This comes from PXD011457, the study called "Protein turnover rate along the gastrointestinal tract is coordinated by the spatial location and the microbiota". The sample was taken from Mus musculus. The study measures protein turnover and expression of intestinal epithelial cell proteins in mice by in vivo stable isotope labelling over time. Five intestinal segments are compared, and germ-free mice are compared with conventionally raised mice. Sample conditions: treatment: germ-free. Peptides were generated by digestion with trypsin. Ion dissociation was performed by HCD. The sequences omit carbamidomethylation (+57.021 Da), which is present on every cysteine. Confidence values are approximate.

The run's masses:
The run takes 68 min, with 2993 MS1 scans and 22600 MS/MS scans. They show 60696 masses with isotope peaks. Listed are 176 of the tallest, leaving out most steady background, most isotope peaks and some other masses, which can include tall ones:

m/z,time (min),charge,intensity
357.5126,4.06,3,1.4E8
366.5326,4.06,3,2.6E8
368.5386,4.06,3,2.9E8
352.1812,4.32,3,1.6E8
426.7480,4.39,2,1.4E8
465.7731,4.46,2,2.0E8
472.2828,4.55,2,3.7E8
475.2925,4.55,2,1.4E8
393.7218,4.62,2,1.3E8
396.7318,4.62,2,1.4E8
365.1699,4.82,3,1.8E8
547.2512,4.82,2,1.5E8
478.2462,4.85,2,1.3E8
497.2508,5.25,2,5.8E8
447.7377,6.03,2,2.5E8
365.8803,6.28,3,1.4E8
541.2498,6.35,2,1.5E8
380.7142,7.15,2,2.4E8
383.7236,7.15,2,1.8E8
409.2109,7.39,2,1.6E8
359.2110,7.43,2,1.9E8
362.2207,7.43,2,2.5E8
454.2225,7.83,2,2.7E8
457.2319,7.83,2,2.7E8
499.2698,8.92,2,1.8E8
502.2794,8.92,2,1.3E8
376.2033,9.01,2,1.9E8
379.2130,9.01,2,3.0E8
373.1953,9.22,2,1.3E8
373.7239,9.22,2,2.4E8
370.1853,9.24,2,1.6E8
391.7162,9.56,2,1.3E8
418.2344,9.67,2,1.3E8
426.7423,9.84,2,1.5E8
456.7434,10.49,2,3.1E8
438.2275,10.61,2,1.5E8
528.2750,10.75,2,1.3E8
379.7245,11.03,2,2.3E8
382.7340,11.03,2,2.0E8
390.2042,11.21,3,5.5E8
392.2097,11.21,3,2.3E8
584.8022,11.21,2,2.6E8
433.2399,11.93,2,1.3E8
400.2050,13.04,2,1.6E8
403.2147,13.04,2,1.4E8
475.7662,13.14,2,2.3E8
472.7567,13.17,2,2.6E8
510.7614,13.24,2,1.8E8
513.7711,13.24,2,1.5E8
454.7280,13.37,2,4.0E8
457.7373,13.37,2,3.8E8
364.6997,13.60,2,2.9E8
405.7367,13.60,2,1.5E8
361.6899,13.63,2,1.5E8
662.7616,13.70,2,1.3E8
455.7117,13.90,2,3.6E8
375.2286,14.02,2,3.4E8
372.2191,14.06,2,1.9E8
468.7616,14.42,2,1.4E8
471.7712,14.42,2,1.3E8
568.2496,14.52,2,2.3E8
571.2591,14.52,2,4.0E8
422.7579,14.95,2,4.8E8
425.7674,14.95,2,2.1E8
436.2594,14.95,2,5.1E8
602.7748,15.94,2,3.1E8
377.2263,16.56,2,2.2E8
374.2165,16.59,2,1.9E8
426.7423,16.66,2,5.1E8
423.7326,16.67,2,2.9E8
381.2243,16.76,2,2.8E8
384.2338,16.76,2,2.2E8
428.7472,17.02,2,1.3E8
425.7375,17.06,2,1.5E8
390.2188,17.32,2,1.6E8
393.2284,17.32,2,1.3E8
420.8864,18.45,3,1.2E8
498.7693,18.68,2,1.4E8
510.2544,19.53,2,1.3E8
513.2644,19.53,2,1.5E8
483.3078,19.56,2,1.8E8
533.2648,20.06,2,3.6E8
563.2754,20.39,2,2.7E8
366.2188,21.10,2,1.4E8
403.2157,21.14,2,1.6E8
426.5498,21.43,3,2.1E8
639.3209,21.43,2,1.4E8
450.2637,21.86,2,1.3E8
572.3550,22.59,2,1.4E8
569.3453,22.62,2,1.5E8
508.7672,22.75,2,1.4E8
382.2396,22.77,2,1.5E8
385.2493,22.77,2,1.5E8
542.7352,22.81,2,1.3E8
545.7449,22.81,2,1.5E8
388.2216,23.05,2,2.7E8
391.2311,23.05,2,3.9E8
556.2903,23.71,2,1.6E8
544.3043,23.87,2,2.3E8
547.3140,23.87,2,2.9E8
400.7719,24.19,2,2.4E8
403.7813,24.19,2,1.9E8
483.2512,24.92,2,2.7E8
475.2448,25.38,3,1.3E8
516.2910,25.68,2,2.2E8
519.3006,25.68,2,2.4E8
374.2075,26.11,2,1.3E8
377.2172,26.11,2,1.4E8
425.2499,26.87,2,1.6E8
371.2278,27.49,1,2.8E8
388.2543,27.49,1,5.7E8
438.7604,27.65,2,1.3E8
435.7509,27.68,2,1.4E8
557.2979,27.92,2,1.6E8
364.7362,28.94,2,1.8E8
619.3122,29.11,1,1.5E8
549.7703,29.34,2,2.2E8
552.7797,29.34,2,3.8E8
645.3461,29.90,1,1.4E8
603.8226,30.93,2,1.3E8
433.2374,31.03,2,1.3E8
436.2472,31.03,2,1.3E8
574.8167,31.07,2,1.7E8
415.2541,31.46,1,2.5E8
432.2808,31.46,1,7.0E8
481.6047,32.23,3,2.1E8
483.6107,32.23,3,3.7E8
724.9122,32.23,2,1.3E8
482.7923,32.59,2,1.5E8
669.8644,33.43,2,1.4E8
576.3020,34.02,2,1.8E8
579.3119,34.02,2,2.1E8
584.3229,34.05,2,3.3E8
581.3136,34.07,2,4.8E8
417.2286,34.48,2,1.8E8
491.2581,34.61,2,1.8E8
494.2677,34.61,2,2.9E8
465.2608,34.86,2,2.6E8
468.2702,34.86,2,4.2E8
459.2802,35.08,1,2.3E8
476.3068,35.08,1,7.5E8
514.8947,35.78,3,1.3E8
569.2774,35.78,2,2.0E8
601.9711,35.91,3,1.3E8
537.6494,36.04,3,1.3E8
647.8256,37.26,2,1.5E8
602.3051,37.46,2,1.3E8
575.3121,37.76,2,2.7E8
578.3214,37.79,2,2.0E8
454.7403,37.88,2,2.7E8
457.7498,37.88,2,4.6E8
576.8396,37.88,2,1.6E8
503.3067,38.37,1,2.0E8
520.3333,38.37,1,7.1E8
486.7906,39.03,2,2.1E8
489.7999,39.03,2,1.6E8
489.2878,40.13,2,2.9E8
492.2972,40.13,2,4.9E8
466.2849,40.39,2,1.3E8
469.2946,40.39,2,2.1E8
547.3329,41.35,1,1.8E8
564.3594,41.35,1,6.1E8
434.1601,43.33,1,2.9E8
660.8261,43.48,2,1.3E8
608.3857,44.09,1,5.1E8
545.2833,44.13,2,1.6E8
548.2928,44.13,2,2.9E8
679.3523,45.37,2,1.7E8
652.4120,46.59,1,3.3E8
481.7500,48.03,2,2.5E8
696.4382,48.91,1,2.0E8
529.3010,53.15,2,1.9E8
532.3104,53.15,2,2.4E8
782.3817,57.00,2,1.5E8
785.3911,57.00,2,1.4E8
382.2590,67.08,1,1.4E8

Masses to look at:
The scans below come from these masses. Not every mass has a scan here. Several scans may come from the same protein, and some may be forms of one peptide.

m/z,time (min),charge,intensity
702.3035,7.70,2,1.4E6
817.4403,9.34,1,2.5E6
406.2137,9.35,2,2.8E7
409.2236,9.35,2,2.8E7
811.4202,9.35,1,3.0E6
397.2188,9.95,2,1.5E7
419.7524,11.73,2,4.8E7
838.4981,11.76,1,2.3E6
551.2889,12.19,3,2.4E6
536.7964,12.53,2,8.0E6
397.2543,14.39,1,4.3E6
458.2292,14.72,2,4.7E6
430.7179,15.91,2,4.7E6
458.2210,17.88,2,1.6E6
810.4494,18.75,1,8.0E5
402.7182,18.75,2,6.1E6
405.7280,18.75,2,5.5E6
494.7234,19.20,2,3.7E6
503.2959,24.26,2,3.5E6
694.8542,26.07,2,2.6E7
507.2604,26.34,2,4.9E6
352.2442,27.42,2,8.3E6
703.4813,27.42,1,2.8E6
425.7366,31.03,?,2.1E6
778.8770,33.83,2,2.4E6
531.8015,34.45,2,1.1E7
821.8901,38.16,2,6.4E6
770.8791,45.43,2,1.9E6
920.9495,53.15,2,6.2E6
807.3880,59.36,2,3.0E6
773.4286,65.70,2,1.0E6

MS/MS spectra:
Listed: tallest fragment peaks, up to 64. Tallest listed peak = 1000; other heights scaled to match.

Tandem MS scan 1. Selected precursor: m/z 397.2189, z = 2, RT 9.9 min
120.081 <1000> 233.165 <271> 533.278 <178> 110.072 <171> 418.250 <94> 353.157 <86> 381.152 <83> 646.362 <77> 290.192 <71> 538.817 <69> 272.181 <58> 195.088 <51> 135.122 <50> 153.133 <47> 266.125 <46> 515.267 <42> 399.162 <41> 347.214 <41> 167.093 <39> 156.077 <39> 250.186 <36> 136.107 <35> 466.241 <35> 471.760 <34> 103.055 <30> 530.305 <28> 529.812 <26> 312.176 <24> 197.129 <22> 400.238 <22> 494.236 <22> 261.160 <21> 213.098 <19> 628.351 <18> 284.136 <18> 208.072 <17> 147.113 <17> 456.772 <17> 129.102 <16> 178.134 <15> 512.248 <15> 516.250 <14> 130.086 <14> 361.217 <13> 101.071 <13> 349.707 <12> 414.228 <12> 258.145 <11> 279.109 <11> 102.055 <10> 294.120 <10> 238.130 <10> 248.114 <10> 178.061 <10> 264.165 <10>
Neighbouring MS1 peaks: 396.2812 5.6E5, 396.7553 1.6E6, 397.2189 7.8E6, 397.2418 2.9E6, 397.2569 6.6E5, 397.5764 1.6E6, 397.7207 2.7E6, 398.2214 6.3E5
Annotated peaks:
- y1 +K[Label:13C(6)], 153.133
- y2 +H, 290.192
- y3 +G, 347.214
- y4 +A, 418.250
- y5 +D, 533.278
- y6 +L, 646.362
- b2 +FL, 261.160
- y1-H2O, 135.122
- y1-NH3, 136.107
- y2-H2O, 272.181
- y4-H2O, 400.238
- y5-H2O, 515.267
- y5-NH3, 516.250
- y6-H2O, 628.351
- a2, 233.165
- internal-GH-CO, 167.093
- internal-GH, 195.088
- internal-AGH, 266.125
- internal-DAGH, 381.152
- immonium H, 110.072
- immonium F, 120.081
Proposed sequence: FLDAGHK[Label:13C(6)]
P(correct): 99%
Close rivals: nothing close
Source protein: Protein disulfide-isomerase A3 (Pdia3, P27773)

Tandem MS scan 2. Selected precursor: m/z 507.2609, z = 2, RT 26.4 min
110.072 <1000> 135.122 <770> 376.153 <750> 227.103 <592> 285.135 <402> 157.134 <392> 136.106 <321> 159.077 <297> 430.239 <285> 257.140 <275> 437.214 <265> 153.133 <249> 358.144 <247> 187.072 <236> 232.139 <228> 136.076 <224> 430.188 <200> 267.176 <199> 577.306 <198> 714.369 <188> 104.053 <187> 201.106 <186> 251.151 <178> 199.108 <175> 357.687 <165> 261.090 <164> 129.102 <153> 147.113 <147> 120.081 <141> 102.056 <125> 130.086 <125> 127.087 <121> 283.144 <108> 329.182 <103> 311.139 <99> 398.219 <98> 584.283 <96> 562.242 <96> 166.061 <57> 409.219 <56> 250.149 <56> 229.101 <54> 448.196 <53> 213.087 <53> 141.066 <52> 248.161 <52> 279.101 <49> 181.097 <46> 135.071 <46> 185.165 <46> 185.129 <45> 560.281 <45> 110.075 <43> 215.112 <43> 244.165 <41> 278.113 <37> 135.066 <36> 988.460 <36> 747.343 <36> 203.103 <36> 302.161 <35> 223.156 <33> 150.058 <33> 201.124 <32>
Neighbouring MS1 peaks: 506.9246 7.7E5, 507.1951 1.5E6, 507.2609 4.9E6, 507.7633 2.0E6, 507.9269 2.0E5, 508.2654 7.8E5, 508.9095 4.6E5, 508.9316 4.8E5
Annotated peaks:
- y1 +K[Label:13C(6)], 153.133
- y2 +N, 267.176
- y3 +Y, 430.239
- y4 +F, 577.306
- y5 +H, 714.369
- y5^2+, 357.687
- b2 +DA, 187.072
- b4 +IH, 437.214
- b5 +F, 584.283
- b6 +Y, 747.343
- y1-H2O, 135.122
- y1-NH3, 136.106
- y2-NH3, 250.149
- y4-NH3, 560.281
- a2, 159.077
- a4, 409.219
- internal-IHF, 398.219
- internal-HFY, 448.196
- internal-HFYN, 562.242
- immonium H, 110.072
- immonium F, 120.081
- immonium Y, 136.076
Proposed sequence: DAIHFYNK[Label:13C(6)]
P(correct): 99%
Close rivals: nothing close
Source protein: Stress-induced-phosphoprotein 1 (Stip1, Q60864)

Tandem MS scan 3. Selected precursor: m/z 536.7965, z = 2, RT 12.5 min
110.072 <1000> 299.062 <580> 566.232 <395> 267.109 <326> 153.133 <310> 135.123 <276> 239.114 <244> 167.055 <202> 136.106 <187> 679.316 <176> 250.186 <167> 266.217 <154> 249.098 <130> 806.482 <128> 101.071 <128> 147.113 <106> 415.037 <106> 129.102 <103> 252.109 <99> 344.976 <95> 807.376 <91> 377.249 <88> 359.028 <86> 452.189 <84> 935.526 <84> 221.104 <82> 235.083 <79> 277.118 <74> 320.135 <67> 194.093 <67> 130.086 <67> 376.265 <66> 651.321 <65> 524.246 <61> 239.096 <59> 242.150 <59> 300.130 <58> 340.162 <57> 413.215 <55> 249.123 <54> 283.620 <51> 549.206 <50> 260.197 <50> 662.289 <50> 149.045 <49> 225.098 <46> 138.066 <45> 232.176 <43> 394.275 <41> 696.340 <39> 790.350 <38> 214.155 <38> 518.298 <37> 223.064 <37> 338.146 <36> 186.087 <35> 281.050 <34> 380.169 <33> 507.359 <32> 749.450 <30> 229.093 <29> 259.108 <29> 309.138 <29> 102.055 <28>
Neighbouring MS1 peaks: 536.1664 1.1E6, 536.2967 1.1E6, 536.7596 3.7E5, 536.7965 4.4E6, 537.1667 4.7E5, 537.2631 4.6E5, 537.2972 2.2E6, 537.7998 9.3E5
Annotated peaks:
- y1 +K[Label:13C(6)], 153.133
- y2 +L, 266.217
- y3 +Q, 394.275
- y4 +L, 507.359
- y7 +ANN, 806.482
- y8 +E, 935.526
- b2 +HE, 267.109
- b3 +A, 338.146
- b4 +N, 452.189
- b5 +N, 566.232
- b5^2+, 283.620
- b6 +L, 679.316
- b6^2+, 340.162
- b7 +Q, 807.376
- y1-H2O, 135.123
- y1-NH3, 136.106
- y3-H2O, 376.265
- y3-NH3, 377.249
- b2-H2O, 249.098
- b3-H2O, 320.135
- b5-NH3, 549.206
- b6-NH3, 662.289
- b7-NH3, 790.350
- a2, 239.114
- a6, 651.321
- internal-AN, 186.087
- internal-LQ-CO, 214.155
- internal-NN, 229.093
- internal-LQ, 242.150
- internal-ANN, 300.130
- internal-ANNL, 413.215
- immonium Q, 101.071
- immonium E, 102.055
- immonium H, 110.072
Proposed sequence: HEANNLQLK[Label:13C(6)]
P(correct): 99%
Close rivals: nothing close
Source protein: Stress-induced-phosphoprotein 1 (Stip1, Q60864)

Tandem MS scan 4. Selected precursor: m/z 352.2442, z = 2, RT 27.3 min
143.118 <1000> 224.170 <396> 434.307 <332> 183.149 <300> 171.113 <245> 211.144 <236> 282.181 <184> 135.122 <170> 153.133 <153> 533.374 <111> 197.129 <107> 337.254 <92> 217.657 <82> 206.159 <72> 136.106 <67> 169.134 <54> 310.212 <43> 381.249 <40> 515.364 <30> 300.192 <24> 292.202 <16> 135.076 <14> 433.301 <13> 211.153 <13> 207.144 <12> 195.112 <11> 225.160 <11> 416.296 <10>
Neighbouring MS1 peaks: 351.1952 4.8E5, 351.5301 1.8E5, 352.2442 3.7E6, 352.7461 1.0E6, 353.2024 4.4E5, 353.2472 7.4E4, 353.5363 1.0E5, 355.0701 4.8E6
Annotated peaks:
- y1 +K[Label:13C(6)], 153.133
- y2 +A, 224.170
- y3 +L, 337.254
- y4 +P, 434.307
- y4^2+, 217.657
- y5 +V, 533.374
- b2 +GI, 171.113
- y1-H2O, 135.122
- y1-NH3, 136.106
- y2-H2O, 206.159
- y2-NH3, 207.144
- y4-H2O, 416.296
- a2, 143.118
- internal-VP-CO, 169.134
- internal-PL-CO, 183.149
- internal-VP, 197.129
- internal-PL, 211.144
- internal-PLA, 282.181
- internal-IVP, 310.212
- internal-VPLA, 381.249
Proposed sequence: GIVPLAK[Label:13C(6)]
P(correct): 99%
Close rivals: nothing close
Source protein: Protein disulfide-isomerase A3 (Pdia3, P27773)

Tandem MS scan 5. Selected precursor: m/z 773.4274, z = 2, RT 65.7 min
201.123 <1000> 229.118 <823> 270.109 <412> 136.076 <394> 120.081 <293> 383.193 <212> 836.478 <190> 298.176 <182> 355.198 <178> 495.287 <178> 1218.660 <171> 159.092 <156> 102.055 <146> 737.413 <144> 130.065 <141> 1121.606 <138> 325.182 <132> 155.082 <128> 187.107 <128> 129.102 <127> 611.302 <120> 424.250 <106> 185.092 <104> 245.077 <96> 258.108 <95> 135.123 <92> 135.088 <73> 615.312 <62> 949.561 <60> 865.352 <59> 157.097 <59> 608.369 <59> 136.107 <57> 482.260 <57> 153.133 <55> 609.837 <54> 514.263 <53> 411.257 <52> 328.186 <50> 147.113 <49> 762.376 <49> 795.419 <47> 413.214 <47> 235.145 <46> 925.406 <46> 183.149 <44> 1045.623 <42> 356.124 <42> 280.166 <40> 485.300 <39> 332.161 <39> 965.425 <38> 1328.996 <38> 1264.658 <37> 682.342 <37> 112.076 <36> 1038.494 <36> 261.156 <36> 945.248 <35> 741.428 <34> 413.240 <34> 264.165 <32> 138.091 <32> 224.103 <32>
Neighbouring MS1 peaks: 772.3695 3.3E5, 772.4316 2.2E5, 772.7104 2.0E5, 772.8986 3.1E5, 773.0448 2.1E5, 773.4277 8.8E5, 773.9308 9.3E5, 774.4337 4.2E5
Annotated peaks:
- y1 +K[Label:13C(6)], 153.133
- y3 +GD, 325.182
- y4 +V, 424.250
- y5 +A, 495.287
- y6 +I, 608.369
- y7 +E, 737.413
- y8 +V, 836.478
- y9 +I, 949.561
- y11 +GD, 1121.606
- y12 +P, 1218.660
- y12^2+, 609.837
- b2 +DI, 229.118
- b3 +V, 328.186
- b5 +PG, 482.260
- y1-H2O, 135.123
- y1-NH3, 136.107
- a2, 201.123
- internal-VG-CO, 129.102
- internal-PG, 155.082
- internal-VG, 157.097
- internal-PGD, 270.109
- internal-PGDI, 383.193
- internal-VEIA, 413.240
- internal-PGDIVE, 611.302
- immonium E, 102.055
Proposed sequence: DIVPGDIVEIAVGDK[Label:13C(6)]
P(correct): 99%
Close rivals: nothing close
Source protein: Sarcoplasmic/endoplasmic reticulum calcium ATPase 2 (Atp2a2, O55143)

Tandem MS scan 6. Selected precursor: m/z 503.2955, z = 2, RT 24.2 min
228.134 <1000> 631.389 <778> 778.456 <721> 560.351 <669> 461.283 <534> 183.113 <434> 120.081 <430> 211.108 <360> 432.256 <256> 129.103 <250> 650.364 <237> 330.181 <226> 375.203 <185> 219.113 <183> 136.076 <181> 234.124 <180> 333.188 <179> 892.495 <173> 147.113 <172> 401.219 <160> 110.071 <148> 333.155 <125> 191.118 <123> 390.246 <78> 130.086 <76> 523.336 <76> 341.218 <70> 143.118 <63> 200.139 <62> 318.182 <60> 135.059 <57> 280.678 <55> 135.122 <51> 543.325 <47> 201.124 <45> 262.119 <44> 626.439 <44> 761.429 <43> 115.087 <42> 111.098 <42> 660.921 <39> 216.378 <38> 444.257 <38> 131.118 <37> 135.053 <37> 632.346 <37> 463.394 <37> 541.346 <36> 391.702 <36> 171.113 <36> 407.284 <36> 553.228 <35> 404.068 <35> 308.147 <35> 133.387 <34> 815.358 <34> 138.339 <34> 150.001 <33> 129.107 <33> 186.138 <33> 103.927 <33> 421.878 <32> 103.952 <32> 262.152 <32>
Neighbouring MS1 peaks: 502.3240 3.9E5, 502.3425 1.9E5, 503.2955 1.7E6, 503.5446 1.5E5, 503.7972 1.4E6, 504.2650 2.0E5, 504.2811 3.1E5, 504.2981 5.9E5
Annotated peaks:
- y1 +K, 147.113
- y3 +SR, 390.246
- y4 +A, 461.283
- y5 +V, 560.351
- y5^2+, 280.678
- y6 +A, 631.389
- y7 +F, 778.456
- y8 +N, 892.495
- b2 +LN, 228.134
- b3 +F, 375.203
- y1-H2O, 129.103
- y1-NH3, 130.086
- y4-NH3, 444.257
- y5-NH3, 543.325
- y7-NH3, 761.429
- b2-NH3, 211.108
- a2, 200.139
- internal-AV-CO, 143.118
- internal-AV, 171.113
- internal-FA-CO, 191.118
- internal-FA, 219.113
- internal-NF-CO, 234.124
- internal-NF, 262.119
- internal-FAV, 318.182
- internal-NFA, 333.155
- immonium F, 120.081
Proposed sequence: LNFAVASRK
P(correct): 99%
Close rivals: nothing close
Source protein: Protein disulfide-isomerase A3 (Pdia3, P27773)

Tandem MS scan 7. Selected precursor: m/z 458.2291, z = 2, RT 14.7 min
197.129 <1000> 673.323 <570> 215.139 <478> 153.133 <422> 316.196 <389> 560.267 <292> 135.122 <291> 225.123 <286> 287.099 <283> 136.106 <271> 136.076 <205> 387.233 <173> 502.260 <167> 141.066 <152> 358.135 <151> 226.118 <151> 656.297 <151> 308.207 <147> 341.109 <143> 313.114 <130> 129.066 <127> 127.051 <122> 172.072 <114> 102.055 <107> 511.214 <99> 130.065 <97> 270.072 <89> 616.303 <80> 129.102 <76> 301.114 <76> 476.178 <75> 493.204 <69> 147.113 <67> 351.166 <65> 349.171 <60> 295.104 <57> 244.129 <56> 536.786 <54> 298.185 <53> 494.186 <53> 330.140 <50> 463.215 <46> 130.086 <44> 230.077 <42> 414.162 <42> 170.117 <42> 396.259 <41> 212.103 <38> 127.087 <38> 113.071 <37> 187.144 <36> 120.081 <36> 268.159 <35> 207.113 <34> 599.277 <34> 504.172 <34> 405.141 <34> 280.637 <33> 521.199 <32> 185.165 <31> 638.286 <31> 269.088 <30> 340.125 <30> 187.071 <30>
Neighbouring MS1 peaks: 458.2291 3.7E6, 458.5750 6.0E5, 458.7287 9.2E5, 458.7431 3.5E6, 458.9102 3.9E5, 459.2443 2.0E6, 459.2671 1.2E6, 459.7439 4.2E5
Annotated peaks:
- y1 +K[Label:13C(6)], 153.133
- y2 +Y, 316.196
- y3 +A, 387.233
- y4 +D, 502.260
- y5 +N, 616.303
- y6 +G, 673.323
- y1-H2O, 135.122
- y1-NH3, 136.106
- y2-H2O, 298.185
- y5-NH3, 599.277
- y6-NH3, 656.297
- b2-H2O, 225.123
- b5-H2O, 511.214
- a1, 102.055
- a2, 215.139
- internal-GN, 172.072
- internal-DA, 187.071
- internal-ND, 230.077
- internal-GND, 287.099
- internal-NDA, 301.114
- internal-GNDA, 358.135
- immonium Y, 136.076
Proposed sequence: ELGNDAYK[Label:13C(6)]
P(correct): 99%
Close rivals: nothing close
Source protein: Stress-induced-phosphoprotein 1 (Stip1, Q60864)

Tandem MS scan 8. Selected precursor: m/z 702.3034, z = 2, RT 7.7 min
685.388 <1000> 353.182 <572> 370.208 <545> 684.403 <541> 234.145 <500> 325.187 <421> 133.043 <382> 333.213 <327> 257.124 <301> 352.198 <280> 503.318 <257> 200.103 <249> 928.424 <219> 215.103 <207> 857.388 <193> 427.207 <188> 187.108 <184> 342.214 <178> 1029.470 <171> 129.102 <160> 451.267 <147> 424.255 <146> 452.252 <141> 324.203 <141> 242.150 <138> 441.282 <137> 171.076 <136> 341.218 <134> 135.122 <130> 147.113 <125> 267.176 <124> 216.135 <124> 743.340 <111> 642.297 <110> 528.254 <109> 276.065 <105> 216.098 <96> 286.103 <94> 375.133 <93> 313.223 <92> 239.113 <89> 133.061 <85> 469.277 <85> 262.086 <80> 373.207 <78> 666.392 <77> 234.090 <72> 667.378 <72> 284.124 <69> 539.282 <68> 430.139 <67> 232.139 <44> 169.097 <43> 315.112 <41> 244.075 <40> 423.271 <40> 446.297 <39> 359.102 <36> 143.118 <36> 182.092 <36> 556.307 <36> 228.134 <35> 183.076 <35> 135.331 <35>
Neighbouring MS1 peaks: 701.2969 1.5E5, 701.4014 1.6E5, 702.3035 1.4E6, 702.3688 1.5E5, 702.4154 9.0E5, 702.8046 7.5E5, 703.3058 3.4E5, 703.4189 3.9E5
Annotated peaks:
- y2 +NK[Label:13C(6)], 267.176
- y3 +C, 427.207
- y4 +T, 528.254
- y5 +N, 642.297
- y6 +T, 743.340
- y7 +N, 857.388
- y8 +A, 928.424
- y9 +T, 1029.470
- b2 +VD, 215.103
- b3 +C, 375.133
- y1-H2O, 135.122
- a2, 187.108
- immonium C(cam), 133.043
Proposed sequence: VDCTANTNTCNK[Label:13C(6)]
P(correct): 99%
Close rivals: nothing close
Source protein: Protein disulfide-isomerase A3 (Pdia3, P27773)

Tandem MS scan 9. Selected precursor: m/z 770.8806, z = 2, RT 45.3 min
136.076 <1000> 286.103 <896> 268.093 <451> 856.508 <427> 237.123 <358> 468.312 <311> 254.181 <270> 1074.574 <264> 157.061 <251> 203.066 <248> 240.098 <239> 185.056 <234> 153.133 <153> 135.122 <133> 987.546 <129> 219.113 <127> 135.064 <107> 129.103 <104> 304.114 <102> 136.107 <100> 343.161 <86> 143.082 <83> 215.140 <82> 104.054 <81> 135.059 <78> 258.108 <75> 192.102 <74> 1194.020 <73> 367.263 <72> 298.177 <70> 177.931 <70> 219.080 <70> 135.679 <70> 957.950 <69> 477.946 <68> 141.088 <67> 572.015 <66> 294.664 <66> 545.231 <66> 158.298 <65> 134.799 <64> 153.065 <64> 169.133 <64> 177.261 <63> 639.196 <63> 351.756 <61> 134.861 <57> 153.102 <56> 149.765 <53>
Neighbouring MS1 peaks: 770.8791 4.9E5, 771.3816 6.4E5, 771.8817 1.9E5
Annotated peaks:
- y1 +K[Label:13C(6)], 153.133
- y2 +T, 254.181
- y3 +L, 367.263
- y4 +T, 468.312
- y8, 856.508
- y9 +M, 987.546
- y10 +S, 1074.574
- b2 +DS, 203.066
- b3 +T, 304.114
- y1-H2O, 135.122
- y1-NH3, 136.107
- b2-H2O, 185.056
- b3-H2O, 286.103
- internal-TL, 215.140
- internal-SM, 219.080
- immonium M, 104.054
- immonium Y, 136.076
Proposed sequence: DSTYSMSSTLTLTK[Label:13C(6)]
P(correct): 99%
Close rivals: nothing close
Source protein: Immunoglobulin kappa constant (Igkc, P01837)

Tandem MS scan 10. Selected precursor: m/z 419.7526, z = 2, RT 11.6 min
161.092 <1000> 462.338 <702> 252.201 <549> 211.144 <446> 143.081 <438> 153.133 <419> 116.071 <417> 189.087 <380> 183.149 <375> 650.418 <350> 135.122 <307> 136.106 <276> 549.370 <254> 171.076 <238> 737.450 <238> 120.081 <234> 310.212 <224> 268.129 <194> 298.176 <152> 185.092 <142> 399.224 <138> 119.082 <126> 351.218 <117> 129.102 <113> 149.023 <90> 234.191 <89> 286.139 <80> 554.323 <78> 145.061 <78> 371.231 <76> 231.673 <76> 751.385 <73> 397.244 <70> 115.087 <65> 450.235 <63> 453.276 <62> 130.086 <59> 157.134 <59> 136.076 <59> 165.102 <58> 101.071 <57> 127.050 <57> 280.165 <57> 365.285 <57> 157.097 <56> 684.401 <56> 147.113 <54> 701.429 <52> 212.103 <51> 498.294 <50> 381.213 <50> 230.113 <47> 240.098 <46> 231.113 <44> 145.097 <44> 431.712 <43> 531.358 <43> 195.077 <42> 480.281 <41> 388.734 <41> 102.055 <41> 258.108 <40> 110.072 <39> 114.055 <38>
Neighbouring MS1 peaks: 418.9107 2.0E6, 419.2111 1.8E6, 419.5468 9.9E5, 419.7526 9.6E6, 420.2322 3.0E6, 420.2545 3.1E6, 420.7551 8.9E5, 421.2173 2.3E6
Annotated peaks:
- y1 +K[Label:13C(6)], 153.133
- y2 +V, 252.201
- y3 +I, 365.285
- y4 +P, 462.338
- y4^2+, 231.673
- y5 +S, 549.370
- y6 +T, 650.418
- y7 +S, 737.450
- b2 +TS, 189.087
- y1-H2O, 135.122
- y1-NH3, 136.106
- y2-H2O, 234.191
- y5-H2O, 531.358
- b2-H2O, 171.076
- a2, 161.092
- internal-SP-CO, 157.097
- internal-PI-CO, 183.149
- internal-SP, 185.092
- internal-PI, 211.144
- internal-TSP-H2O, 268.129
- internal-SPI-H2O, 280.165
- internal-TSP, 286.139
- internal-SPI, 298.176
- internal-PIV, 310.212
- internal-SPIV, 397.244
- internal-TSPI, 399.224
Proposed sequence: TSTSPIVK[Label:13C(6)]
P(correct): 99%
Close rivals: nothing close
Source protein: Immunoglobulin kappa constant (Igkc, P01837)

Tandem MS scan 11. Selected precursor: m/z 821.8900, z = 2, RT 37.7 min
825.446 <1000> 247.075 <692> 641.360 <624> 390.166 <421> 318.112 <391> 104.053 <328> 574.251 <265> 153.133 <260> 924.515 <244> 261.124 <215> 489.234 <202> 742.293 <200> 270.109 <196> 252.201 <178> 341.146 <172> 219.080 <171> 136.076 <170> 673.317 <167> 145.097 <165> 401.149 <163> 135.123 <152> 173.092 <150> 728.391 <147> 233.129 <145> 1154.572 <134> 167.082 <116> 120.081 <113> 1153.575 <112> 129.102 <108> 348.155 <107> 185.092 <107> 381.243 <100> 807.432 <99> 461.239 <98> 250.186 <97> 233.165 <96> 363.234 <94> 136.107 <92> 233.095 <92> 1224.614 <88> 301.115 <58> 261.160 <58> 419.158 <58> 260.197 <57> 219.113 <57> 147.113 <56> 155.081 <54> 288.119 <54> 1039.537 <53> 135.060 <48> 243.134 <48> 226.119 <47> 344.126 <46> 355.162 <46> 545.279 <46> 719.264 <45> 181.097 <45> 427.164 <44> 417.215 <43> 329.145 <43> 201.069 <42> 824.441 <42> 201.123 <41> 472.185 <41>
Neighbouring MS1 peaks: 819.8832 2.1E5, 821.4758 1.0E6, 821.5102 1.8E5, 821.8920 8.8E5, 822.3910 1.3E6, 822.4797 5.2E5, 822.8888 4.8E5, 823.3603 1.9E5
Annotated peaks:
- y1 +K[Label:13C(6)], 153.133
- y2 +V, 252.201
- y3 +E, 381.243
- y5 +PY, 641.360
- y6 +S, 728.391
- y7 +P, 825.446
- y8 +V, 924.515
- y9 +D, 1039.537
- y10 +N, 1153.575
- y11 +A, 1224.614
- b2 +MD, 247.075
- b3 +A, 318.112
- b4 +T, 419.158
- b7 +AND, 719.264
- y1-H2O, 135.123
- y1-NH3, 136.107
- y3-H2O, 363.234
- y7-H2O, 807.432
- b4-H2O, 401.149
- b5-H2O, 472.185
- a2, 219.080
- internal-AT-CO, 145.097
- internal-AT-H2O, 155.081
- internal-PS-H2O, 167.082
- internal-AT, 173.092
- internal-PS, 185.092
- internal-PY-CO, 233.129
- internal-PY, 261.124
- internal-DAT-H2O, 270.109
- internal-DAT, 288.119
- internal-AND, 301.115
- internal-NDV, 329.145
- internal-SPY, 348.155
- internal-PYE, 390.166
- internal-PYEV, 489.234
- internal-PSPYE, 574.251
- internal-PSPYEV, 673.317
- immonium M, 104.053
- immonium Y, 136.076
- y10 iso1, 1154.572
Proposed sequence: MDATANDVPSPYEVK[Label:13C(6)]
P(correct): 99%
Close rivals: nothing close
Source protein: Protein disulfide-isomerase A3 (Pdia3, P27773)

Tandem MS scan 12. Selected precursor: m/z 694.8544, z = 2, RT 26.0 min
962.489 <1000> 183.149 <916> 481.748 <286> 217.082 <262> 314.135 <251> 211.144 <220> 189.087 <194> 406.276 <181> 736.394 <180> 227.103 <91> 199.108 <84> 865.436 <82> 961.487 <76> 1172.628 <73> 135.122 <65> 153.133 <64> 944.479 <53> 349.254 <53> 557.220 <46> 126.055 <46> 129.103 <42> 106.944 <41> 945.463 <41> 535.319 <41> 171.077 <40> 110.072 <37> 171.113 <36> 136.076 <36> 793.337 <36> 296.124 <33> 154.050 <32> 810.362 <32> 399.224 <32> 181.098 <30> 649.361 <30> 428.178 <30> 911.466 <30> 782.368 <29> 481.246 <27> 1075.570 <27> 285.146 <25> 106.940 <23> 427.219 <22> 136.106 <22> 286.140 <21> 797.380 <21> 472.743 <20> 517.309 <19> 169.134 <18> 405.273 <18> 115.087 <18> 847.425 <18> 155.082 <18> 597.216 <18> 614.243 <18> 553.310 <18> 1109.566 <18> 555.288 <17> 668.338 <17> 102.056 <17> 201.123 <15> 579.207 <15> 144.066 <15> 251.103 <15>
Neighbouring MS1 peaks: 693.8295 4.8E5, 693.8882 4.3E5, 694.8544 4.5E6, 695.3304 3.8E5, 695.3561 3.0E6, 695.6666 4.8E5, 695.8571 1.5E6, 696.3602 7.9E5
Annotated peaks:
- y1 +K[Label:13C(6)], 153.133
- y3 +PV, 349.254
- y4 +G, 406.276
- y5 +E, 535.319
- y6 +N, 649.361
- y7 +S, 736.394
- y8 +E, 865.436
- y9 +P, 962.489
- y9^2+, 481.748
- y10 +I, 1075.570
- y11 +P, 1172.628
- b2 +SE, 217.082
- b3 +P, 314.135
- b4 +I, 427.219
- y1-H2O, 135.122
- y1-NH3, 136.106
- y5-H2O, 517.309
- y8-H2O, 847.425
- y9-H2O, 944.479
- y9-NH3, 945.463
- y9-H2O^2+, 472.743
- b3-H2O, 296.124
- a2, 189.087
- a3, 286.140
- a4, 399.224
- internal-GP, 155.082
- internal-PI-CO, 183.149
- internal-EP-CO, 199.108
- internal-PI, 211.144
- internal-EP, 227.103
- internal-PESN, 428.178
- internal-PESNE, 557.220
- internal-PESNEG, 614.243
- immonium E, 102.056
Proposed sequence: SEPIPESNEGPVK[Label:13C(6)]
P(correct): 99%
Close rivals: nothing close
Source protein: Protein disulfide-isomerase A3 (Pdia3, P27773)

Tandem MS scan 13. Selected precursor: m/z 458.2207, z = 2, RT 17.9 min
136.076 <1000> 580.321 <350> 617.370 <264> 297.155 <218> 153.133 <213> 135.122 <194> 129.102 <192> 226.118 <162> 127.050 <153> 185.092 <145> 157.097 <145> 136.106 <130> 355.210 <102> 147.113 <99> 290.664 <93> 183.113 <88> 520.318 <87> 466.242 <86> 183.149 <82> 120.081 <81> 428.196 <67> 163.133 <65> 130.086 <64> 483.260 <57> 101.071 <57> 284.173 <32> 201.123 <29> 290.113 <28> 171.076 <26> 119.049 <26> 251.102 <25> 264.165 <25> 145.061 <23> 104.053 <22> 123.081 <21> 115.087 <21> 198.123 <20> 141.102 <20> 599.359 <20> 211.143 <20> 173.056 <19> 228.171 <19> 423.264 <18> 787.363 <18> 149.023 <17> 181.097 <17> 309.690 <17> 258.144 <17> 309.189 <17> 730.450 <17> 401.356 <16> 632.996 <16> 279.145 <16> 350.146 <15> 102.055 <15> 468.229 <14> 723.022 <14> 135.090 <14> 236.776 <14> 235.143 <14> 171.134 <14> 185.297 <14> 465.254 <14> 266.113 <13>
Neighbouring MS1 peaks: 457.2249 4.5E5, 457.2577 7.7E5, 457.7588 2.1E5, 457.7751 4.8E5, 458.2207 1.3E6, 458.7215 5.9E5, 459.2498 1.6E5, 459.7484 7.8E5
Annotated peaks:
- y1 +K[Label:13C(6)], 153.133
- y2 +M, 284.173
- y3 +A, 355.210
- y5 +PQ, 580.321
- y5^2+, 290.664
- b2 +GD, 173.056
- y1-H2O, 135.122
- y1-NH3, 136.106
- y4-NH3, 466.242
- a2, 145.061
- internal-PQ-CO, 198.123
- internal-PQ, 226.118
- internal-PQA, 297.155
- internal-PQAM, 428.196
- immonium Q, 101.071
- immonium M, 104.053
- immonium Y, 136.076
Proposed sequence: GDYPQAMK[Label:13C(6)]
P(correct): 99%
Close rivals: nothing close
Source protein: Stress-induced-phosphoprotein 1 (Stip1, Q60864)

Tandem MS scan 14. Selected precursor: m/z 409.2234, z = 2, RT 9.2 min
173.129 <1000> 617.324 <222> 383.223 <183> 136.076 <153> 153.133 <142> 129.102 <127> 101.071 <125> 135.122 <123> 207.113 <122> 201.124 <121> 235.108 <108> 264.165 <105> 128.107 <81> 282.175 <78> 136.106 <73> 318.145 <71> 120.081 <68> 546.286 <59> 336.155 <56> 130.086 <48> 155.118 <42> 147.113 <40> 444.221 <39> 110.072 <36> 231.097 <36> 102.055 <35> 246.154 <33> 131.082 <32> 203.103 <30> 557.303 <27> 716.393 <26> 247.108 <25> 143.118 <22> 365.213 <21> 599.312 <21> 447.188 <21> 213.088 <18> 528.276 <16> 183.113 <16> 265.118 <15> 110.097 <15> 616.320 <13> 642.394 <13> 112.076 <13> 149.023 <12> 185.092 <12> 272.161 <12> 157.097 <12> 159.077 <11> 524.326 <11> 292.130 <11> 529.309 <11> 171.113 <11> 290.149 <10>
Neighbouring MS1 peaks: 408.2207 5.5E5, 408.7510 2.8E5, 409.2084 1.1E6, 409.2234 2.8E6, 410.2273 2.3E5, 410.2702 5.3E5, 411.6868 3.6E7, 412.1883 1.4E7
Annotated peaks:
- y1 +K[Label:13C(6)], 153.133
- y2 +E, 282.175
- y3 +T, 383.223
- y4 +Y, 546.286
- y5 +A, 617.324
- y6 +V, 716.393
- b2 +TV, 201.124
- b3 +A, 272.161
- y1-H2O, 135.122
- y1-NH3, 136.106
- y2-H2O, 264.165
- y3-H2O, 365.213
- y4-H2O, 528.276
- y5-H2O, 599.312
- b2-H2O, 183.113
- a2, 173.129
- internal-VA-CO, 143.118
- internal-VA, 171.113
- internal-TE-CO, 203.103
- internal-AY-CO, 207.113
- internal-TE-H2O, 213.088
- internal-TE, 231.097
- internal-AY, 235.108
- internal-YT-H2O, 247.108
- internal-YT, 265.118
- internal-AYT-H2O, 318.145
- internal-AYT, 336.155
- immonium E, 102.055
- immonium Y, 136.076
Proposed sequence: TVAYTEK[Label:13C(6)]
P(correct): 99%
Close rivals: nothing close
Source protein: Protein disulfide-isomerase A3 (Pdia3, P27773)

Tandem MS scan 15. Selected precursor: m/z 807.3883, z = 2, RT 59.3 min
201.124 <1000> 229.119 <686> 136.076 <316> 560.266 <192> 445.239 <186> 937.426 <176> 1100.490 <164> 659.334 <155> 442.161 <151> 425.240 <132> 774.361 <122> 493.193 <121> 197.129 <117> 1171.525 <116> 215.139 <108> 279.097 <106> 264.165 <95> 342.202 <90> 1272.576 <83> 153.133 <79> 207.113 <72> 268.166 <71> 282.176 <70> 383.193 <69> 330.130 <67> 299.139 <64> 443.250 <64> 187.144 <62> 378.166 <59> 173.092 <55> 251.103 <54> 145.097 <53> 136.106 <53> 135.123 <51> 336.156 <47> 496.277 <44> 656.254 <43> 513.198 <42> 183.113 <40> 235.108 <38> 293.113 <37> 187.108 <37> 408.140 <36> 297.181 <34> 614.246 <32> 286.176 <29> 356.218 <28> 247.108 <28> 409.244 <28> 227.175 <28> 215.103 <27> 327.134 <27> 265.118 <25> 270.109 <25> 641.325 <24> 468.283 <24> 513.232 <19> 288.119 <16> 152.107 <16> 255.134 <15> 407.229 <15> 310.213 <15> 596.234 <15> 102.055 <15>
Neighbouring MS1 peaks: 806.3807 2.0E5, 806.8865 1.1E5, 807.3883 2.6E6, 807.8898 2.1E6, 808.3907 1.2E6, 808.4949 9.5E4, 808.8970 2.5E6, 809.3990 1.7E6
Annotated peaks:
- y1 +K[Label:13C(6)], 153.133
- y2 +E, 282.176
- y3 +Y, 445.239
- y4 +D, 560.266
- y5 +V, 659.334
- y6 +D, 774.361
- y7 +Y, 937.426
- y8 +Y, 1100.490
- y9 +A, 1171.525
- y10 +T, 1272.576
- b2 +DL, 229.119
- b3 +L, 342.202
- b4 +T, 443.250
- y1-H2O, 135.123
- y1-NH3, 136.106
- y2-H2O, 264.165
- y5-H2O, 641.325
- b4-H2O, 425.240
- b5-H2O, 496.277
- a2, 201.124
- internal-TA-CO, 145.097
- internal-TA, 173.092
- internal-DV-CO, 187.108
- internal-LT-CO, 187.144
- internal-LT-H2O, 197.129
- internal-AY-CO, 207.113
- internal-DV, 215.103
- internal-LT, 215.139
- internal-LL, 227.175
- internal-AY, 235.108
- internal-YD-CO, 251.103
- internal-YE-CO, 265.118
- internal-LTA-H2O, 268.166
- internal-YD, 279.097
- internal-LTA, 286.176
- internal-YE, 293.113
- internal-YY-CO, 299.139
- internal-YY, 327.134
- internal-DVD, 330.130
- internal-TAY, 336.156
- internal-YDV, 378.166
- internal-DYE, 408.140
- internal-YYD, 442.161
- internal-YDVD, 493.193
- internal-AYYD, 513.198
- immonium E, 102.055
- immonium Y, 136.076
Proposed sequence: DLLTAYYDVDYEK[Label:13C(6)]
P(correct): 99%
Close rivals: nothing close
Source protein: Protein disulfide-isomerase A3 (Pdia3, P27773)

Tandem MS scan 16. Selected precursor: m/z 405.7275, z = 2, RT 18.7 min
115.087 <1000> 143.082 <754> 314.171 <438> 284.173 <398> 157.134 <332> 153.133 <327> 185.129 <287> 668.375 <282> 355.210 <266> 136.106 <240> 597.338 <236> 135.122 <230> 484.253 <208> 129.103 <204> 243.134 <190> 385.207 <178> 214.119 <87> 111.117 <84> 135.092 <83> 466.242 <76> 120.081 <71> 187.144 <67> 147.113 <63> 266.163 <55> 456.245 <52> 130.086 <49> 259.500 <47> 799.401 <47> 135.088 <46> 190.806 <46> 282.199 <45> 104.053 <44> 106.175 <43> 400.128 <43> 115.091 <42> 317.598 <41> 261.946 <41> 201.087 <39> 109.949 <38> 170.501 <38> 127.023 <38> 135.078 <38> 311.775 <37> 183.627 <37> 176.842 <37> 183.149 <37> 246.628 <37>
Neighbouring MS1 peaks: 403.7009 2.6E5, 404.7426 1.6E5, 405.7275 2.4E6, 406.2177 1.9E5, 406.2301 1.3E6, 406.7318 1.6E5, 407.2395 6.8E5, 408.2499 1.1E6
Annotated peaks:
- y1 +K[Label:13C(6)], 153.133
- y2 +M, 284.173
- y3 +A, 355.210
- y4 +E, 484.253
- y5 +L, 597.338
- y6 +A, 668.375
- b2 +AA, 143.082
- b3 +A, 214.119
- b5 +LE, 456.245
- y1-H2O, 135.122
- y1-NH3, 136.106
- y2-H2O, 266.163
- y4-H2O, 466.242
- a2, 115.087
- internal-AL-CO, 157.134
- internal-AL, 185.129
- internal-EA, 201.087
- internal-LE, 243.134
- internal-ALE, 314.171
- internal-AALE, 385.207
- immonium M, 104.053
Proposed sequence: AAALEAMK[Label:13C(6)]
P(correct): 99%
Close rivals: nothing close
Source protein: Stress-induced-phosphoprotein 1 (Stip1, Q60864)

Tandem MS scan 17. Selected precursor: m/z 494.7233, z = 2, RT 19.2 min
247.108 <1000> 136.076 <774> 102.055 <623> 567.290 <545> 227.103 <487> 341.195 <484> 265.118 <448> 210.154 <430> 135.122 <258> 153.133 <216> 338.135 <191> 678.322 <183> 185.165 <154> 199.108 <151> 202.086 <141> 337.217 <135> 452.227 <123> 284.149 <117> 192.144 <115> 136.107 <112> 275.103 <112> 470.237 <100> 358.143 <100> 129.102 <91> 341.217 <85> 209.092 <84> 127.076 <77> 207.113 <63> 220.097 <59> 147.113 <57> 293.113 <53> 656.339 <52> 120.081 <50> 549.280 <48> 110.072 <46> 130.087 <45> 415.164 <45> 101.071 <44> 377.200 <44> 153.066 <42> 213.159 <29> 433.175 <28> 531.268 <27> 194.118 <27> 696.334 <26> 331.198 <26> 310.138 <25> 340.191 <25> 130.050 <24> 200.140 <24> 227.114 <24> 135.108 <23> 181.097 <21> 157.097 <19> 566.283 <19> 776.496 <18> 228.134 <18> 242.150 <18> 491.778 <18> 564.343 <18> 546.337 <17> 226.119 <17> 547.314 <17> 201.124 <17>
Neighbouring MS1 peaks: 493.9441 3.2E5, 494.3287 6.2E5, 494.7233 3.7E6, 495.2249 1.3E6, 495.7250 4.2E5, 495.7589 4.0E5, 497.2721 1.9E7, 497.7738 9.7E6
Annotated peaks:
- y1 +K[Label:13C(6)], 153.133
- y2 +G, 210.154
- y3 +M, 341.195
- y4 +E, 470.237
- y5 +P, 567.290
- y5^2+, 284.149
- y6 +E, 696.334
- b2 +EY, 293.113
- y1-H2O, 135.122
- y1-NH3, 136.107
- y2-H2O, 192.144
- y4-H2O, 452.227
- y5-H2O, 549.280
- y6-H2O, 678.322
- b2-H2O, 275.103
- a1, 102.055
- a2, 265.118
- internal-EP-CO, 199.108
- internal-EP-H2O, 209.092
- internal-EP, 227.103
- internal-PEM, 358.143
- internal-PEMG, 415.164
- immonium Y, 136.076
Proposed sequence: EYEPEMGK[Label:13C(6)]
P(correct): 99%
Close rivals: nothing close
Source protein: Sarcoplasmic/endoplasmic reticulum calcium ATPase 2 (Atp2a2, O55143) (or a close relative)

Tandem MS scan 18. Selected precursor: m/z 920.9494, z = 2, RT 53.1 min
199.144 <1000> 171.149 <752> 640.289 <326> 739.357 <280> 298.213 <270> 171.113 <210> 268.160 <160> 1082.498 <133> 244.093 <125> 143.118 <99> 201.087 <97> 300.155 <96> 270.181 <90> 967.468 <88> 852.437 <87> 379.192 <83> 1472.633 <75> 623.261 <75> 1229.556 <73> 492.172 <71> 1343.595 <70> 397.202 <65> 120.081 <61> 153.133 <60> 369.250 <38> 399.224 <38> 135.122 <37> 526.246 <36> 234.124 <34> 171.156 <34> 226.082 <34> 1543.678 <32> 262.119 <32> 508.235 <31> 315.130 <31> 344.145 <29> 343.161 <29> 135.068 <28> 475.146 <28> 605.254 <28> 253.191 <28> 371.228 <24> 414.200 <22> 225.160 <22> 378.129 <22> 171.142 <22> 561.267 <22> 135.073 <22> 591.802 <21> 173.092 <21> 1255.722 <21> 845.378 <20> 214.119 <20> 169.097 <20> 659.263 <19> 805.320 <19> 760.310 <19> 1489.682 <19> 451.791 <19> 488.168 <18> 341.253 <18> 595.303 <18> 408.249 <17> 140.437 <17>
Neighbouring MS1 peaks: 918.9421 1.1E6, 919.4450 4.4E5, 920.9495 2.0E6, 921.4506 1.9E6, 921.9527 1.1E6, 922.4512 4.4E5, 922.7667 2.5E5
Annotated peaks:
- y1 +K[Label:13C(6)], 153.133
- y2 +D, 268.160
- y3 +E, 397.202
- y4 +E, 526.246
- y5 +N, 640.289
- y6 +V, 739.357
- y7 +I, 852.437
- y8 +D, 967.468
- y9 +D, 1082.498
- y10 +F, 1229.556
- y11 +N, 1343.595
- y13 +AE, 1543.678
- b2 +VV, 199.144
- b3 +V, 298.213
- b4 +A, 369.250
- y1-H2O, 135.122
- y3-H2O, 379.192
- y4-H2O, 508.235
- y5-NH3, 623.261
- b6-NH3, 595.303
- a2, 171.149
- a4, 341.253
- internal-VA-CO, 143.118
- internal-VA, 171.113
- internal-AE-CO, 173.092
- internal-AE, 201.087
- internal-VN, 214.119
- internal-EN-H2O, 226.082
- internal-NF-CO, 234.124
- internal-EN, 244.093
- internal-NF, 262.119
- internal-VVA, 270.181
- internal-VAE, 300.155
- internal-AEN, 315.130
- internal-VNE, 343.161
- internal-DDI, 344.145
- internal-FDD, 378.129
- internal-VVAE, 399.224
- internal-VAEN, 414.200
- internal-NFDD, 492.172
- immonium F, 120.081
Proposed sequence: VVVAENFDDIVNEEDK[Label:13C(6)]
P(correct): 99%
Close rivals: nothing close
Source protein: Protein disulfide-isomerase A3 (Pdia3, P27773)

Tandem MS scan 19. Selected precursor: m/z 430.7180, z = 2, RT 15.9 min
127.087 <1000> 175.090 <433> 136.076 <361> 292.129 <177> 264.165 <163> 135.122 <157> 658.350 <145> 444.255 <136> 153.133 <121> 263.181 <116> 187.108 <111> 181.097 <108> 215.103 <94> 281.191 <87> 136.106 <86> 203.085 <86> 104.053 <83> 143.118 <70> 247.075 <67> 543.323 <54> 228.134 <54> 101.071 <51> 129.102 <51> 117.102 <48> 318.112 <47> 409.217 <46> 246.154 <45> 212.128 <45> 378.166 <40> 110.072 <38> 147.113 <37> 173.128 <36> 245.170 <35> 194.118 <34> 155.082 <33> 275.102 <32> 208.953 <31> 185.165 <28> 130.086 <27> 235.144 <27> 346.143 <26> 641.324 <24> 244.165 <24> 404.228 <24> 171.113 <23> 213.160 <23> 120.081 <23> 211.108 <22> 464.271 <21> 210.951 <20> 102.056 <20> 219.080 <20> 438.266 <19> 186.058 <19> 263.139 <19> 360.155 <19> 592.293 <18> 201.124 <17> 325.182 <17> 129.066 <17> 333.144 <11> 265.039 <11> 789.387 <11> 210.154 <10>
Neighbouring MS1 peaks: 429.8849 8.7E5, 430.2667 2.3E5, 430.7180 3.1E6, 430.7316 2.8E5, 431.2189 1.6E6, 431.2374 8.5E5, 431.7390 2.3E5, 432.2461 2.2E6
Annotated peaks:
- y1 +K[Label:13C(6)], 153.133
- y2 +Q, 281.191
- y3 +Y, 444.255
- y4 +V, 543.323
- y5 +D, 658.350
- y6 +M, 789.387
- b2 +AM, 203.085
- b3 +D, 318.112
- y1-H2O, 135.122
- y1-NH3, 136.106
- y2-H2O, 263.181
- y2-NH3, 264.165
- y5-NH3, 641.324
- a2, 175.090
- internal-MDV, 346.143
- internal-DVY, 378.166
- immonium Q, 101.071
- immonium M, 104.053
- immonium Y, 136.076
Proposed sequence: AMDVYQK[Label:13C(6)]
P(correct): 99%
Close rivals: nothing close
Source protein: Stress-induced-phosphoprotein 1 (Stip1, Q60864)

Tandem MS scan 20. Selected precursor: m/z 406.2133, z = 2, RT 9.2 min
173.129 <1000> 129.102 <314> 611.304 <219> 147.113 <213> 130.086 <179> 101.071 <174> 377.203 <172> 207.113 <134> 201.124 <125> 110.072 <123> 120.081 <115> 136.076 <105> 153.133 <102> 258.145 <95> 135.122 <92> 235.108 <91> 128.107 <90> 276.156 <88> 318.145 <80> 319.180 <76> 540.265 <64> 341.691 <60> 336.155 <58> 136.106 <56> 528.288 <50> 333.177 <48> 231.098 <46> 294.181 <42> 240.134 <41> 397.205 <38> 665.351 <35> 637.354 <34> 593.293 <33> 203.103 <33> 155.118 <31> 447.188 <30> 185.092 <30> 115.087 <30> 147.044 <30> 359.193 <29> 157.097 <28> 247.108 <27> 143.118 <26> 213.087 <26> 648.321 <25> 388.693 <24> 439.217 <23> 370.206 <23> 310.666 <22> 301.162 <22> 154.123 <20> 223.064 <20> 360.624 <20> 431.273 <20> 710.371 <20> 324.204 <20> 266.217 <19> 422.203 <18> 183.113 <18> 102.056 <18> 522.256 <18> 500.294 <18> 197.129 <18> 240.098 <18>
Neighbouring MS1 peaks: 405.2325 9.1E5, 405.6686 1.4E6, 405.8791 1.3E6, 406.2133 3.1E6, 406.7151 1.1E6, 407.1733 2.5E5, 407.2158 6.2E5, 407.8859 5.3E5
Relative to scan 14, the neutral mass is about 6.02 Da lighter. Recurring here: that scan's b2. Moved by the same mass: scan 14's y1 to 147.113, y2 to 276.156, y3 to 377.203, y4 to 540.265, y5 to 611.304.
Annotated peaks:
- y1 +K, 147.113
- y2 +E, 276.156
- y3 +T, 377.203
- y4 +Y, 540.265
- y5 +A, 611.304
- y6 +V, 710.371
- b2 +TV, 201.124
- y1-H2O, 129.102
- y1-NH3, 130.086
- y2-H2O, 258.145
- y3-H2O, 359.193
- y4-H2O, 522.256
- y5-H2O, 593.293
- b2-H2O, 183.113
- a2, 173.129
- precursor-H2O^2+, 397.205
- internal-TE-CO, 203.103
- internal-AY-CO, 207.113
- internal-TE-H2O, 213.087
- internal-TE, 231.098
- internal-AY, 235.108
- internal-AYT-H2O, 318.145
- internal-AYT, 336.155
- immonium E, 102.056
- immonium Y, 136.076
Proposed sequence: TVAYTEK
P(correct): 99%
Close rivals: nothing close
Source protein: Protein disulfide-isomerase A3 (Pdia3, P27773)

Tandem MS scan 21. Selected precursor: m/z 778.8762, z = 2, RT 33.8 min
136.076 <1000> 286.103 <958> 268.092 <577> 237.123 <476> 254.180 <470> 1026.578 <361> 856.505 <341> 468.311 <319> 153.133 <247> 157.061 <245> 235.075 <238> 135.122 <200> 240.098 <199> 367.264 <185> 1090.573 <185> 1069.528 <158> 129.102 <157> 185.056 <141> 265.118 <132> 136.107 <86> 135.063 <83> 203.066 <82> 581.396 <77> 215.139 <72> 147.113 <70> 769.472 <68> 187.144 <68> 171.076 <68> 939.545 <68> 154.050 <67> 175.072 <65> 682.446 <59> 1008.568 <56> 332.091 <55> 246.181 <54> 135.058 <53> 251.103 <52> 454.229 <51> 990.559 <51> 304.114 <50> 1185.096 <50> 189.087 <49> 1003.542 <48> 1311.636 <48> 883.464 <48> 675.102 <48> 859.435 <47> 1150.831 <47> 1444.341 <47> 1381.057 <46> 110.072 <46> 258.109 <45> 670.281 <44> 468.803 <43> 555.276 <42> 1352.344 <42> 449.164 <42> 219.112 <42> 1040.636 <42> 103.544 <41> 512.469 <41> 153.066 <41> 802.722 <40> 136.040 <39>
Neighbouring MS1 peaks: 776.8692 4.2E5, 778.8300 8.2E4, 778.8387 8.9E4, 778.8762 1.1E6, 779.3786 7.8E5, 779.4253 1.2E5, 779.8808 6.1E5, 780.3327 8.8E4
Against scan 9, the neutral mass is about 15.99 Da heavier. Recurring here: that scan's b2, b3, y1, y2, y3, y4 and y8. Moved by the same mass: that scan's y9 to 1003.542, y10 to 1090.573.
Annotated peaks:
- y1 +K[Label:13C(6)], 153.133
- y2 +T, 254.180
- y3 +L, 367.264
- y4 +T, 468.311
- y5 +L, 581.396
- y6 +T, 682.446
- y7 +S, 769.472
- y8 +S, 856.505
- y9 +M[Oxidation], 1003.542
- y10 +S, 1090.573
- b2 +DS, 203.066
- b3 +T, 304.114
- y1-H2O, 135.122
- y1-NH3, 136.107
- y9-CH4SO, 939.545
- y10-CH4SO, 1026.578
- b2-H2O, 185.056
- b3-H2O, 286.103
- b4-H2O, 449.164
- a2, 175.072
- internal-ST-H2O, 171.076
- internal-TL-CO, 187.144
- internal-ST, 189.087
- internal-TL, 215.139
- internal-SM[Oxidation], 235.075
- internal-TY-CO, 237.123
- internal-YS, 251.103
- internal-TY, 265.118
- immonium Y, 136.076
Proposed sequence: DSTYSM[Oxidation]SSTLTLTK[Label:13C(6)]
P(correct): 99%
Close rivals: nothing close
Source protein: Immunoglobulin kappa constant (Igkc, P01837)

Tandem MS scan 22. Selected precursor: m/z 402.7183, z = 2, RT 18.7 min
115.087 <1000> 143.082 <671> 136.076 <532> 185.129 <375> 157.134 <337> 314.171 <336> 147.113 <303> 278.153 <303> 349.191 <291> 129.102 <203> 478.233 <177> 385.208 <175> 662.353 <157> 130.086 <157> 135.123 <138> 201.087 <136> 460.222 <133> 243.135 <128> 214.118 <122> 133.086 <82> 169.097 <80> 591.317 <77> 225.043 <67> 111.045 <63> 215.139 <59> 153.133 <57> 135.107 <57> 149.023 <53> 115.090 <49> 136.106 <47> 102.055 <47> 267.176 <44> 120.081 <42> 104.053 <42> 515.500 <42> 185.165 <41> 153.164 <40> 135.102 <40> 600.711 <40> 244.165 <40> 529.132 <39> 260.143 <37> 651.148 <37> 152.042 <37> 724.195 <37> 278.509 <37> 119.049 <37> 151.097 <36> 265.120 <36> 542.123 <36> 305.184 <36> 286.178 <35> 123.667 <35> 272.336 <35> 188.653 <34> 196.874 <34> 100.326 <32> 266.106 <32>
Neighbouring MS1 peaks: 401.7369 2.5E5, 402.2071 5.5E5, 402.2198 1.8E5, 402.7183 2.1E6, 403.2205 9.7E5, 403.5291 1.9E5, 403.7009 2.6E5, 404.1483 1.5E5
Against scan 16, this peptide measures about 6.02 Da lighter. Recurring here: scan 16's b2 and b3. Moved by the same mass: that scan's y1 to 147.113, y2 to 278.153, y3 to 349.191, y4 to 478.233, y5 to 591.317.
Annotated peaks:
- y1 +K, 147.113
- y2 +M, 278.153
- y3 +A, 349.191
- y4 +E, 478.233
- y5 +L, 591.317
- y6 +A, 662.353
- b2 +AA, 143.082
- b3 +A, 214.118
- y1-H2O, 129.102
- y1-NH3, 130.086
- y2-H2O, 260.143
- y4-H2O, 460.222
- a2, 115.087
- internal-AL-CO, 157.134
- internal-AL, 185.129
- internal-EA, 201.087
- internal-LE-CO, 215.139
- internal-LE, 243.135
- internal-ALE, 314.171
- internal-AALE, 385.208
- immonium E, 102.055
- immonium M, 104.053
Proposed sequence: AAALEAMK
P(correct): 99%
Close rivals: nothing close
Source protein: Stress-induced-phosphoprotein 1 (Stip1, Q60864)

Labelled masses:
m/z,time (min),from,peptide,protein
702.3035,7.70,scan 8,VDCTANTNTCNK[Label:13C(6)],Pdia3
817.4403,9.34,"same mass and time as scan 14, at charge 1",TVAYTEK[Label:13C(6)],Pdia3
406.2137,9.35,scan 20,TVAYTEK,Pdia3
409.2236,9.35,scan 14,TVAYTEK[Label:13C(6)],Pdia3
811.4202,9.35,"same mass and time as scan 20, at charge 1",TVAYTEK,Pdia3
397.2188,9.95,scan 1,FLDAGHK[Label:13C(6)],Pdia3
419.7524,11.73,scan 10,TSTSPIVK[Label:13C(6)],Igkc
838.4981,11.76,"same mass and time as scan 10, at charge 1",TSTSPIVK[Label:13C(6)],Igkc
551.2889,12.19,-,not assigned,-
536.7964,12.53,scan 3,HEANNLQLK[Label:13C(6)],Stip1
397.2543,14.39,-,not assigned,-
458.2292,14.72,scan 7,ELGNDAYK[Label:13C(6)],Stip1
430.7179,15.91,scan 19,AMDVYQK[Label:13C(6)],Stip1
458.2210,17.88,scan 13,GDYPQAMK[Label:13C(6)],Stip1
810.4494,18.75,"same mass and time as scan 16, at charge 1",AAALEAMK[Label:13C(6)],Stip1
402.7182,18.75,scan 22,AAALEAMK,Stip1
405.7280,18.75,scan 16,AAALEAMK[Label:13C(6)],Stip1
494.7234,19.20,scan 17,EYEPEMGK[Label:13C(6)],Atp2a2 (or a close relative)
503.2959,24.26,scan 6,LNFAVASRK,Pdia3
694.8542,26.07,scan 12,SEPIPESNEGPVK[Label:13C(6)],Pdia3
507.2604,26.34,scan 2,DAIHFYNK[Label:13C(6)],Stip1
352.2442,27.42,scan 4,GIVPLAK[Label:13C(6)],Pdia3
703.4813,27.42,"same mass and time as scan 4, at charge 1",GIVPLAK[Label:13C(6)],Pdia3
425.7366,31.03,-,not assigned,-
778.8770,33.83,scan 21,DSTYSM[Oxidation]SSTLTLTK[Label:13C(6)],Igkc
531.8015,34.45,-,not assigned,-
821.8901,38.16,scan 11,MDATANDVPSPYEVK[Label:13C(6)],Pdia3
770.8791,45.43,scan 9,DSTYSMSSTLTLTK[Label:13C(6)],Igkc
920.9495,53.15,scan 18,VVVAENFDDIVNEEDK[Label:13C(6)],Pdia3
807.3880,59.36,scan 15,DLLTAYYDVDYEK[Label:13C(6)],Pdia3
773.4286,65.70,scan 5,DIVPGDIVEIAVGDK[Label:13C(6)],Atp2a2

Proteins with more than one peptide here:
- Scans 1, 4, 6, 8, 11, 12, 14, 15, 18 and 20: 9 peptides of Protein disulfide-isomerase A3 (Pdia3, P27773). These scans cover residues 76-94, 219-225, 259-271, 290-305, 367-395 and 434-448 of its 505 residues.
- Scans 2, 3, 7, 13, 16, 19 and 22: 6 peptides of Stress-induced-phosphoprotein 1 (Stip1, Q60864). These scans cover residues 101-109, 230-237, 318-325, 374-381, 435-442 and 447-453 of its 543 residues.
- Scans 5 and 17: 2 peptides of Sarcoplasmic/endoplasmic reticulum calcium ATPase 2 (Atp2a2, O55143). These scans cover residues 121-128 and 144-158 of its 1044 residues. 1 of the peptides could also come from a close relative.
- Scans 9, 10 and 21: 2 peptides of Immunoglobulin kappa constant (Igkc, P01837). These scans cover residues 63-76 and 93-100 of its 107 residues.